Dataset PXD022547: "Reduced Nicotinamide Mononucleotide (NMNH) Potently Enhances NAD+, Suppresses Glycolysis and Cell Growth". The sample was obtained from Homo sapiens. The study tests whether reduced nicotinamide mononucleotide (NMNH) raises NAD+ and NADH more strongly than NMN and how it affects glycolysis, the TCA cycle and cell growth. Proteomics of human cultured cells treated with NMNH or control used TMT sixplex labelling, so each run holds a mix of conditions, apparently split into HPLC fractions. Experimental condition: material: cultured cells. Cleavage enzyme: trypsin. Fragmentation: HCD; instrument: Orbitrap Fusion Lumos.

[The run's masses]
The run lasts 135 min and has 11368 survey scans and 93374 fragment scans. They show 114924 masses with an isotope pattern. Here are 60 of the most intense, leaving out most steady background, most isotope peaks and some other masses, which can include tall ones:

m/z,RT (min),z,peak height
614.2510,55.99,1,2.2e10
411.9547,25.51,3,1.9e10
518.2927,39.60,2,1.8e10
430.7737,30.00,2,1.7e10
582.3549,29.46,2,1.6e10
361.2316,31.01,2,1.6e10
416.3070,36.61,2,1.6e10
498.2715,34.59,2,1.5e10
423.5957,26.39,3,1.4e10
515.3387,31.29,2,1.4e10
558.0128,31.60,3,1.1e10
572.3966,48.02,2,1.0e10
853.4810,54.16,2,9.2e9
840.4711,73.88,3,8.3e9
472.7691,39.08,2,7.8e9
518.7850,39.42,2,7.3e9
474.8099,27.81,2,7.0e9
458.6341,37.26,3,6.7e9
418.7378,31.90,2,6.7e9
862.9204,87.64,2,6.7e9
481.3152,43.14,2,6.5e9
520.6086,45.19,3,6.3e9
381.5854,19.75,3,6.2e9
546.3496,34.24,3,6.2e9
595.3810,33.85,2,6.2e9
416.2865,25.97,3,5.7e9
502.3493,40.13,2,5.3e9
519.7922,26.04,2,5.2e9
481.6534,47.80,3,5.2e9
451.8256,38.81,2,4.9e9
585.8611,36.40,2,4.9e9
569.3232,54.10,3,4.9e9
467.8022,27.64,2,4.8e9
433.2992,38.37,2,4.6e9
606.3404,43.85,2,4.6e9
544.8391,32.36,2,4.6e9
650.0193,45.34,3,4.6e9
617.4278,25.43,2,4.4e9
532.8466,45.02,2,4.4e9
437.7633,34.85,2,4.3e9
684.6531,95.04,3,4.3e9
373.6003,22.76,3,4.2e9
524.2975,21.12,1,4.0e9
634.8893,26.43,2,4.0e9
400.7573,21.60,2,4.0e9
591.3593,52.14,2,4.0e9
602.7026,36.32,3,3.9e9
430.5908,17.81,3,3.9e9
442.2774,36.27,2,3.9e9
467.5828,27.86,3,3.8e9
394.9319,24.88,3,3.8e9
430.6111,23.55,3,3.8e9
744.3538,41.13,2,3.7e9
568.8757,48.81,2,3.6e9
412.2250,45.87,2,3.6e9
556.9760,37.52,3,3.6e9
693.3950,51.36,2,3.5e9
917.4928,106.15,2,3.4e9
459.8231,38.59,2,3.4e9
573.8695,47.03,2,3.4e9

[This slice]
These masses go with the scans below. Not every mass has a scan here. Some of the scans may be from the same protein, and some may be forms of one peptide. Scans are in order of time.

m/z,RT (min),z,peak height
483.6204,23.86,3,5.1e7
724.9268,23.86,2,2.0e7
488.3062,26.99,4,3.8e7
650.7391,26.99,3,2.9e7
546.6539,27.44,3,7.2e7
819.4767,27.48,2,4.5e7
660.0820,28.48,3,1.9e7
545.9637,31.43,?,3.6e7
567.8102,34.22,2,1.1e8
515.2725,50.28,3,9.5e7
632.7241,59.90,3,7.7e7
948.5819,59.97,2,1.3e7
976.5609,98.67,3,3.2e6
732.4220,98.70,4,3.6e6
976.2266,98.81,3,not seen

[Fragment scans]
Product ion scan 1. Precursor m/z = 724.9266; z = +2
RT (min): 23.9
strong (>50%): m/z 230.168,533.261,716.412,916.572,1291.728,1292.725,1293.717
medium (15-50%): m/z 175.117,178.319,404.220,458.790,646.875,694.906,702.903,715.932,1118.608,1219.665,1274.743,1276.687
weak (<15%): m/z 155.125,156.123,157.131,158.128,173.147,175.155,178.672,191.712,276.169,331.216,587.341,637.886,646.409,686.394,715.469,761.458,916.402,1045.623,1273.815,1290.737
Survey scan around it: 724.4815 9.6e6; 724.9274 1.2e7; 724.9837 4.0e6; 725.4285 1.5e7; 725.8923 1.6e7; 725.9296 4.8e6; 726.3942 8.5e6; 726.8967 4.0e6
Best candidate: [TMT6plex]-TLK[TMT6plex]DEQTR [almost certain, 98%]
Fragment annotation: 175.117: y1, 276.169: y2, 404.220: y3, 533.261: y4, 1118.608: y7, 331.216: b1, 916.572: b4, 458.790: b4(2+), 1045.623: b5, 587.341: b6(2+), 1274.743: b7, 715.932: p-18(2+), 716.412: p-17(2+), 230.168: tag ion

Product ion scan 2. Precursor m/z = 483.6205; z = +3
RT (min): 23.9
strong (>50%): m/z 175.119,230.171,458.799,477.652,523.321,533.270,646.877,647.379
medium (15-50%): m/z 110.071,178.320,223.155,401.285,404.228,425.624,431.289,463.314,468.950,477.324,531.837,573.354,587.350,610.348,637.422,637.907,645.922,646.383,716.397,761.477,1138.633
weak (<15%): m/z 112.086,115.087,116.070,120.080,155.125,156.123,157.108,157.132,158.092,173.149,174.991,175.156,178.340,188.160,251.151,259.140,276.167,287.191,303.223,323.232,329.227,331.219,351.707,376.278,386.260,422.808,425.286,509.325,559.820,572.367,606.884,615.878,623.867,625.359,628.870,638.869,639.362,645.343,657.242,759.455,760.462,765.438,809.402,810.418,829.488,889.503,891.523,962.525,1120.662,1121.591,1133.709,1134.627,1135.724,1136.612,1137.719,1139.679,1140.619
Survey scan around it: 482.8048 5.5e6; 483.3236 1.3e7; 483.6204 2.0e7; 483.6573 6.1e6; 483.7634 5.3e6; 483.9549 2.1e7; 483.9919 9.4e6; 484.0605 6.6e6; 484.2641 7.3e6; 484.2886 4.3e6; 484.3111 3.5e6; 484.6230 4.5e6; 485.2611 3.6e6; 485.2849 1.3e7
Same neutral mass as scan 1, at another charge and at about the same time. The peaks in common include that scan's b1, b4(2+), b6(2+), y1, y2, y3 and y4.
Best candidate: [TMT6plex]-TLK[TMT6plex]DEQTR [almost certain, 99%]
Fragment annotation: 175.119: y1, 276.167: y2, 404.228: y3, 533.270: y4, 559.820: y7(2+), 331.219: b1, 401.285: b3(2+), 458.799: b4(2+), 523.321: b5(2+), 587.350: b6(2+), 157.108: y1-18, 158.092: y1-17, 259.140: y2-17, 628.870: b7-18(2+), 303.223: a1, 112.086: immonium R-17, 230.171: tag ion

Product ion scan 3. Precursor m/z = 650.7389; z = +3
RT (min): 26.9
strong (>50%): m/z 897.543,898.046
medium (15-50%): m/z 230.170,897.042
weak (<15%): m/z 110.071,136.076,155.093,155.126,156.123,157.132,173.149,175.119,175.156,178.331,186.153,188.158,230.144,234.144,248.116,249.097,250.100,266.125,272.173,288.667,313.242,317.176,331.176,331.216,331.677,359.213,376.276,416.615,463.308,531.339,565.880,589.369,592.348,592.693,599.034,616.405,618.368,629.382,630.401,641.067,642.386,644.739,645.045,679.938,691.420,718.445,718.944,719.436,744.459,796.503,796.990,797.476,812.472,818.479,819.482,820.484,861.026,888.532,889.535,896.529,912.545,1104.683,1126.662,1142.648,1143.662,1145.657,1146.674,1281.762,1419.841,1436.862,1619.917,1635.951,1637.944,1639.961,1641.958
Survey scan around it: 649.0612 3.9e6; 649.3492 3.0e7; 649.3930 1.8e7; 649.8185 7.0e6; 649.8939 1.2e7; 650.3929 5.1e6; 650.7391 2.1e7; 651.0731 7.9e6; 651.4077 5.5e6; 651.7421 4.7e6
Best candidate: [TMT6plex]-EGK[TMT6plex]K[TMT6plex]EVESK[TMT6plex] [highly likely, 90%]
Fragment annotation: 376.276: y1, 463.308: y2, 592.348: y3, 691.420: y4, 589.369: y6(2+), 796.503: y8(2+), 531.339: y8(3+), 359.213: b1, 565.880: b4(2+), 630.401: b5(2+), 679.938: b6(2+), 744.459: b7(2+), 331.216: a1, 644.739: p-18(3+), 230.170: tag ion

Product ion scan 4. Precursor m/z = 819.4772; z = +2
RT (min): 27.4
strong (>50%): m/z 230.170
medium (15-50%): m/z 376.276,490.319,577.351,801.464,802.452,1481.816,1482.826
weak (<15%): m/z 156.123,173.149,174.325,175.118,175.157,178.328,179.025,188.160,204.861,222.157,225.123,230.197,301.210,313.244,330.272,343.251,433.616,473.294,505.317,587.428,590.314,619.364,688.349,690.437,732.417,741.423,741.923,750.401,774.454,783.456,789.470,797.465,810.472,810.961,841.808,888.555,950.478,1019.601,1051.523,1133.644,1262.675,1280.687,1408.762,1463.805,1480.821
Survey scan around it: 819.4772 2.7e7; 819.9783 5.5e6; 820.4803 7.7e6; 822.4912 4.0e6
Best candidate: [TMT6plex]-K[TMT6plex]TAEMNEK[TMT6plex] [almost certain, 99%]
Fragment annotation: 376.276: y1, 505.317: y2, 619.364: y3, 750.401: y4, 950.478: y6, 1051.523: y7, 587.428: b1, 888.555: b4, 1019.601: b5, 1133.644: b6, 1262.675: b7, 810.472: p-18(2+), 810.961: p-17(2+), 230.170: tag ion

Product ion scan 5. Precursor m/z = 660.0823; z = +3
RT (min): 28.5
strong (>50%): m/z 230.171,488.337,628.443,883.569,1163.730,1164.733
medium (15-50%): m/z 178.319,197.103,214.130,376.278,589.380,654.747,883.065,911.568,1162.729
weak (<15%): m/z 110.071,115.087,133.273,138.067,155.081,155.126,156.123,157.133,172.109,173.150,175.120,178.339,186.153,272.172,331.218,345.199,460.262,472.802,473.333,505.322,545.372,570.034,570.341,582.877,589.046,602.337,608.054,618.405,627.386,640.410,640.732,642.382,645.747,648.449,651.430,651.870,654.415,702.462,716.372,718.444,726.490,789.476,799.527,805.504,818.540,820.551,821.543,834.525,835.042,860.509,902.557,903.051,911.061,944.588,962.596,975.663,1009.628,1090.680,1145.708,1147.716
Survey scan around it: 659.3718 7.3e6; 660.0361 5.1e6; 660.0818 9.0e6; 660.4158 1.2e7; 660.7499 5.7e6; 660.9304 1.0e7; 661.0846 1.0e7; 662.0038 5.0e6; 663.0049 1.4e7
Best candidate: GRPAATEVK[TMT6plex]IPK[TMT6plex]PR [more likely than not, 80%]
Fragment annotation: 175.120: y1, 272.172: y2, 726.490: y4, 648.449: y7(2+), 834.525: y11(2+), 883.065: y12(2+), 589.046: y12(3+), 214.130: b2, 570.341: b9(2+), 902.557: b13(2+), 197.103: b2-17, 654.415: p-17(3+), 230.171: tag ion, 903.051: b13(2+) iso1

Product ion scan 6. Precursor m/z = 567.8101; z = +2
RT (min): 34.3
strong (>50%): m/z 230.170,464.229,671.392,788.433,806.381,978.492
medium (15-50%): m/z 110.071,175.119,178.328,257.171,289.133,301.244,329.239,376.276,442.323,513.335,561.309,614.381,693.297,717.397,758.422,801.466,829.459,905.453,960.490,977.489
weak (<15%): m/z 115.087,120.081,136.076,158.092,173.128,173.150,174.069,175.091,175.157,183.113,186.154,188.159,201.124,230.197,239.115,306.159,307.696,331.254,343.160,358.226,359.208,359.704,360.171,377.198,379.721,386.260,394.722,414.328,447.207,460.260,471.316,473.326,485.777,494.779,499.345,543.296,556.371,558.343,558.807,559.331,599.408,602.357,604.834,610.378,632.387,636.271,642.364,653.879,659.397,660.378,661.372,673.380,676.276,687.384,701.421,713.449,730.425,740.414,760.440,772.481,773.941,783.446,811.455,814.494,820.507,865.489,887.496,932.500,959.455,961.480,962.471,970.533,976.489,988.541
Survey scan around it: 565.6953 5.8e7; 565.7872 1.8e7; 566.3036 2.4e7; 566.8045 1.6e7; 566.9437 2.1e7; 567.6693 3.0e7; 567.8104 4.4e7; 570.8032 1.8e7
Best candidate: [TMT6plex]-VLGGDSAMR [almost certain, 99%]
Fragment annotation: 175.119: y1, 306.159: y2, 377.198: y3, 464.229: y4, 636.271: y6, 693.297: y7, 806.381: y8, 329.239: b1, 442.323: b2, 499.345: b3, 556.371: b4, 671.392: b5, 758.422: b6, 829.459: b7, 960.490: b8, 158.092: y1-17, 289.133: y2-17, 360.171: y3-17, 447.207: y4-17, 676.276: y7-17, 740.414: b6-18, 811.455: b7-18, 301.244: a1, 414.328: a2, 730.425: a6, 801.466: a7, 932.500: a8, 558.807: p-18(2+), 343.160: internal-LGGD, 230.170: tag ion

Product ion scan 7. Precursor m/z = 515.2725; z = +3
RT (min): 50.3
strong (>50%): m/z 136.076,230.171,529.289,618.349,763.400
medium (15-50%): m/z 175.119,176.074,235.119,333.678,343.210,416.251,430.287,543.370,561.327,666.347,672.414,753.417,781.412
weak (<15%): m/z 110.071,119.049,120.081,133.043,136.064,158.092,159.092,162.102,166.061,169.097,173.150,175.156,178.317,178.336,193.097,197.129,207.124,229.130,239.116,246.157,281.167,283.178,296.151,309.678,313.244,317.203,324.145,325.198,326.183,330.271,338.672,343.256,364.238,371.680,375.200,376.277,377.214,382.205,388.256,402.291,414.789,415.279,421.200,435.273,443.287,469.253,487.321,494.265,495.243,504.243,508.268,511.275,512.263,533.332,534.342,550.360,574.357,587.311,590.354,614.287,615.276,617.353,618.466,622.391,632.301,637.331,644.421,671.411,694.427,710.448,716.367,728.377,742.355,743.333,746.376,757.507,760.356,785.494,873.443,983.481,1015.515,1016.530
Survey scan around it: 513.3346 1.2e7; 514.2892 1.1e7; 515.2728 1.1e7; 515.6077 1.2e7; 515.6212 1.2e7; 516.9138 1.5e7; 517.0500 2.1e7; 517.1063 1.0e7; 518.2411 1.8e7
Best candidate: [TMT6plex]-MK[Lactyl]GYPHWPAR [more likely than not, 75%]
Fragment annotation: 175.119: y1, 246.157: y2, 343.210: y3, 529.289: y4, 666.347: y5, 333.678: y5(2+), 763.400: y6, 382.205: y6(2+), 983.481: y8, 561.327: b2, 281.167: b2(2+), 618.349: b3, 309.678: b3(2+), 781.412: b4, 508.268: b6(2+), 158.092: y1-17, 229.130: y2-17, 325.198: y3-18, 326.183: y3-17, 511.275: y4-18, 512.263: y4-17, 746.376: y6-17, 533.332: a2, 590.354: a3, 753.417: a4, 169.097: internal-PA, 207.124: internal-PH-28, 235.119: internal-PH, 296.151: internal-HW-28, 324.145: internal-HW, 421.200: internal-PHW, 110.071: immonium H, 136.076: immonium Y, 159.092: immonium W, 230.171: tag ion

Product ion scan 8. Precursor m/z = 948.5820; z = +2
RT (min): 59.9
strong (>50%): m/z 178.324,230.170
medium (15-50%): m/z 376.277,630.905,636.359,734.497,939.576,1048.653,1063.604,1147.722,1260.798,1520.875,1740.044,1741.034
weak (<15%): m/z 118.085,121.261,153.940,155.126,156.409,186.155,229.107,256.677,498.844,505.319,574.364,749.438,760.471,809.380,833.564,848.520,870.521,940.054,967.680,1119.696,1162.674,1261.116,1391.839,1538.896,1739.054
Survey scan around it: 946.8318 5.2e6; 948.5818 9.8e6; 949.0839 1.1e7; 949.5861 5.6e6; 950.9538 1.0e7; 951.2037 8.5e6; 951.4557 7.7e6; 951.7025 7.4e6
Best candidate: [TMT6plex]-FK[TMT6plex]VSQVIMEK[TMT6plex] [almost certain, 99%]
Fragment annotation: 376.277: y1, 505.319: y2, 636.359: y3, 749.438: y4, 848.520: y5, 1063.604: y7, 1162.674: y8, 760.471: y9(2+), 734.497: b2, 833.564: b3, 1048.653: b5, 1147.722: b6, 574.364: b6(2+), 1260.798: b7, 630.905: b7(2+), 1391.839: b8, 1520.875: b9, 939.576: p-18(2+), 940.054: p-17(2+), 230.170: tag ion

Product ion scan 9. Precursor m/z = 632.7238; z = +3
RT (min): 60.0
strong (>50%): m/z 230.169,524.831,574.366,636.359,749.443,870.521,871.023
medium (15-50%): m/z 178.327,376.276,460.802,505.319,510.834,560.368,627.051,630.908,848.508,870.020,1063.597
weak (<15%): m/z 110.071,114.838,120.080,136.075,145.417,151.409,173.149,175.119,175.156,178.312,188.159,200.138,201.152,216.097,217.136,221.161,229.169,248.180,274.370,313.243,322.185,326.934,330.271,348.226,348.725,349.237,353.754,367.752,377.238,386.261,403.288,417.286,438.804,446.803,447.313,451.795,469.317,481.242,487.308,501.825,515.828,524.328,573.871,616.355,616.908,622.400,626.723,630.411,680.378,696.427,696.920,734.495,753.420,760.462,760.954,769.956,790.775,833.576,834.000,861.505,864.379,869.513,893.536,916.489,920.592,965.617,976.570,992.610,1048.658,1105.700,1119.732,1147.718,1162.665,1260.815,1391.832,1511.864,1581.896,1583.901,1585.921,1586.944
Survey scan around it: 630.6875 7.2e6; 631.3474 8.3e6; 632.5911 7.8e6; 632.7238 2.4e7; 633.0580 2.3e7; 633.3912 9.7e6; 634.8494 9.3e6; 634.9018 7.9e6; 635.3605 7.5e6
The same neutral mass as scan 8, at another charge and at about the same time. The peaks in common include that scan's y1, y2, y3, y4, y5, y7, y8 and y9(2+).
Best candidate: [TMT6plex]-FK[TMT6plex]VSQVIMEK[TMT6plex] [almost certain, 99%]
Fragment annotation: 376.276: y1, 505.319: y2, 636.359: y3, 749.443: y4, 848.508: y5, 976.570: y6, 1063.597: y7, 1162.665: y8, 760.462: y9(2+), 377.238: b1, 734.495: b2, 367.752: b2(2+), 833.576: b3, 417.286: b3(2+), 920.592: b4, 460.802: b4(2+), 1048.658: b5, 524.831: b5(2+), 1147.718: b6, 574.366: b6(2+), 1260.815: b7, 630.908: b7(2+), 1391.832: b8, 696.427: b8(2+), 760.954: b9(2+), 487.308: y2-18, 451.795: b4-18(2+), 515.828: b5-18(2+), 622.400: b7-17(2+), 1119.732: a6, 626.723: p-18(3+), 627.051: p-17(3+), 216.097: internal-SQ, 120.080: immonium F, 230.169: tag ion

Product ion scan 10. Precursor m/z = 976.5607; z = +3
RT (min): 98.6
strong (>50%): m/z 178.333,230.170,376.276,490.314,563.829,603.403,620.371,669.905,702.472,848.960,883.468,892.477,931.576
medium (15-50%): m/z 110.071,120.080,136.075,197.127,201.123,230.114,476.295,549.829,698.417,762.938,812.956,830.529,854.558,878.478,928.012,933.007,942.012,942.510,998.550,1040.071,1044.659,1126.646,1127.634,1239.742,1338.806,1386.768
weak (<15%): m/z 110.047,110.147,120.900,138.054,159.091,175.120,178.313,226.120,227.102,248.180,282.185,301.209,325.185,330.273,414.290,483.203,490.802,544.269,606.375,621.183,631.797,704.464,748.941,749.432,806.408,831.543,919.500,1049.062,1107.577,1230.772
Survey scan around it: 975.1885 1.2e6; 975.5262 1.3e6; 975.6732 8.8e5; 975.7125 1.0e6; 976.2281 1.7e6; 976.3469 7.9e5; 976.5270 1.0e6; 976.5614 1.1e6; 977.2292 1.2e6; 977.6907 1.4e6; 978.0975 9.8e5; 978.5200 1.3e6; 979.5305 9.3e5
Best candidate: [TMT6plex]-FK[TMT6plex]NMFLVGEGDSVITQVLNK[TMT6plex] with an M+1 precursor [almost certain, 99%]
Fragment annotation: 376.276: y1, 490.314: y2, 603.403: y3, 702.472: y4, 830.529: y5, 931.576: y6, 1044.659: y7, 1230.772: y9, 1040.071: y17(2+), 1126.646: b5, 563.829: b5(2+), 1239.742: b6, 620.371: b6(2+), 1338.806: b7, 669.905: b7(2+), 698.417: b8(2+), 762.938: b9(2+), 848.960: b11(2+), 892.477: b12(2+), 942.012: b13(2+), 998.550: b14(2+), 883.468: b12-18(2+), 933.007: b13-18(2+), 230.114: internal-TQ, 120.080: immonium F, 230.170: tag ion, 942.510: b13(2+) iso1

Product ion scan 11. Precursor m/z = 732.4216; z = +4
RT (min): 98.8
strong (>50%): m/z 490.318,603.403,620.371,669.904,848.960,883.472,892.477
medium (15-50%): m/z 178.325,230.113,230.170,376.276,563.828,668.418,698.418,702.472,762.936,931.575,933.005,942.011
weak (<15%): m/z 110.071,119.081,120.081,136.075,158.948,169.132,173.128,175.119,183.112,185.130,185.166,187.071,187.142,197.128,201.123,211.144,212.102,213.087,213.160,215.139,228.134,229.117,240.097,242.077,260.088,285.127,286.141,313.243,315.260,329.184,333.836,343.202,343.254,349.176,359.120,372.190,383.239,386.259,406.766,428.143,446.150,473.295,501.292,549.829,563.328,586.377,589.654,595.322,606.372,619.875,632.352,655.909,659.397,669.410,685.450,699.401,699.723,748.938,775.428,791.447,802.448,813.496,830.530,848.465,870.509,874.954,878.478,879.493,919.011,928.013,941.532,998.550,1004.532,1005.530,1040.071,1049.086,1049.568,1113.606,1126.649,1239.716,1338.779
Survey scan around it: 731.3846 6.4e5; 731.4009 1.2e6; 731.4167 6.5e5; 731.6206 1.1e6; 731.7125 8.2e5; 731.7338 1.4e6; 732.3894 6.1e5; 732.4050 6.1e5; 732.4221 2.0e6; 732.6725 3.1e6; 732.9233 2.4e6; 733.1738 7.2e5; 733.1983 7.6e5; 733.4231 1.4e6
Best candidate: [TMT6plex]-FK[TMT6plex]NMFLVGEGDSVITQVLNK[TMT6plex] [almost certain, 99%]
Fragment annotation: 376.276: y1, 490.318: y2, 603.403: y3, 702.472: y4, 830.530: y5, 931.575: y6, 1040.071: y17(2+), 1126.649: b5, 563.828: b5(2+), 620.371: b6(2+), 669.904: b7(2+), 698.418: b8(2+), 762.936: b9(2+), 791.447: b10(2+), 848.960: b11(2+), 892.477: b12(2+), 942.011: b13(2+), 998.550: b14(2+), 1049.086: b15(2+), 473.295: y2-17, 586.377: y3-17, 685.450: y4-17, 813.496: y5-17, 883.472: b12-18(2+), 933.005: b13-18(2+), 185.166: internal-LV-28, 187.071: internal-GE, 187.142: internal-IT-28, 197.128: internal-IT-18, 212.102: internal-TQ-18, 213.160: internal-LV, 215.139: internal-IT, 228.134: internal-QV, 230.113: internal-TQ, 242.077: internal-GDS-18, 260.088: internal-GDS, 286.141: internal-VGE, 329.184: internal-TQV, 359.120: internal-GEGD, 120.081: immonium F, 230.170: tag ion

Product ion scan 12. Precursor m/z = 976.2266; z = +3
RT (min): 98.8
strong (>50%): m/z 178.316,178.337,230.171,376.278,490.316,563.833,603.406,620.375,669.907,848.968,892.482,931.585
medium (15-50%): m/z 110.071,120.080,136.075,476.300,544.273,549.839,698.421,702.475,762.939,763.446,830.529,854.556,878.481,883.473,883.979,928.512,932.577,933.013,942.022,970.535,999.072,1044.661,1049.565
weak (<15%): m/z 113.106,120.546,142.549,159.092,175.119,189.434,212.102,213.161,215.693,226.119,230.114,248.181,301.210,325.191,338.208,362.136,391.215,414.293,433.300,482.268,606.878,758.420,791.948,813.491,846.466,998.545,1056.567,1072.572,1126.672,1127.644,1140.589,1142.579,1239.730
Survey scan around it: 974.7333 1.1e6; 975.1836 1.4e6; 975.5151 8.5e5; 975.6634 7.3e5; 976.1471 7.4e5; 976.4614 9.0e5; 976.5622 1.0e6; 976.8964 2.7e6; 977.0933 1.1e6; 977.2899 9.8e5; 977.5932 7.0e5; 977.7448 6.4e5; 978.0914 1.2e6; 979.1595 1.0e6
Same neutral mass as scan 11, at another charge and at about the same time. Recurring here: scan 11's b13(2+), b14(2+), y1, y2, y3, y4, y5 and y6.
Best candidate: [TMT6plex]-FK[TMT6plex]NMFLVGEGDSVITQVLNK[TMT6plex] [almost certain, 99%]
Fragment annotation: 376.278: y1, 490.316: y2, 603.406: y3, 702.475: y4, 830.529: y5, 931.585: y6, 1044.661: y7, 1126.672: b5, 563.833: b5(2+), 1239.730: b6, 620.375: b6(2+), 669.907: b7(2+), 698.421: b8(2+), 762.939: b9(2+), 848.968: b11(2+), 892.482: b12(2+), 942.022: b13(2+), 998.545: b14(2+), 606.878: y9-18(2+), 883.473: b12-18(2+), 883.979: b12-17(2+), 933.013: b13-18(2+), 213.161: internal-LV, 230.114: internal-TQ, 120.080: immonium F, 230.171: tag ion, 763.446: b9(2+) iso1

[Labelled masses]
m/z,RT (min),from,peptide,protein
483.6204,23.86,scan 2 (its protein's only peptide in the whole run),[TMT6plex]-TLK[TMT6plex]DEQTR,TAOK3 (rests on one peptide)
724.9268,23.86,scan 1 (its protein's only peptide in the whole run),[TMT6plex]-TLK[TMT6plex]DEQTR,TAOK3 (rests on one peptide)
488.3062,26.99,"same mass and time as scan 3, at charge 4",[TMT6plex]-EGK[TMT6plex]K[TMT6plex]EVESK[TMT6plex],PSIP1
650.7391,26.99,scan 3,[TMT6plex]-EGK[TMT6plex]K[TMT6plex]EVESK[TMT6plex],PSIP1
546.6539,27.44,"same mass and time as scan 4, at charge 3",[TMT6plex]-K[TMT6plex]TAEMNEK[TMT6plex],SMARCA5
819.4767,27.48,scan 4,[TMT6plex]-K[TMT6plex]TAEMNEK[TMT6plex],SMARCA5
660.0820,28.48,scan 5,GRPAATEVK[TMT6plex]IPK[TMT6plex]PR (uncertain),"PSIP1, if the peptide is right"
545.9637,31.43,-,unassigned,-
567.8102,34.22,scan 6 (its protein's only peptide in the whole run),[TMT6plex]-VLGGDSAMR,PHAX (rests on one peptide)
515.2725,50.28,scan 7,[TMT6plex]-MK[Lactyl]GYPHWPAR (uncertain),"PSIP1 (or a close relative), if the peptide is right"
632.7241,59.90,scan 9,[TMT6plex]-FK[TMT6plex]VSQVIMEK[TMT6plex],PSIP1
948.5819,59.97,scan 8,[TMT6plex]-FK[TMT6plex]VSQVIMEK[TMT6plex],PSIP1
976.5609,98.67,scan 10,[TMT6plex]-FK[TMT6plex]NMFLVGEGDSVITQVLNK[TMT6plex] with an M+1 precursor,PSIP1
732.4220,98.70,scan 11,[TMT6plex]-FK[TMT6plex]NMFLVGEGDSVITQVLNK[TMT6plex],PSIP1
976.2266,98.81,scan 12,[TMT6plex]-FK[TMT6plex]NMFLVGEGDSVITQVLNK[TMT6plex],PSIP1

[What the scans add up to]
- Scans 3, 8, 9, 10, 11 and 12: 3 peptides of PC4 and SFRS1-interacting protein (PSIP1, O75475). These scans cover residues 252-260, 406-415 and 423-442 of its 530 residues. Scans 5 and 7 may belong here too.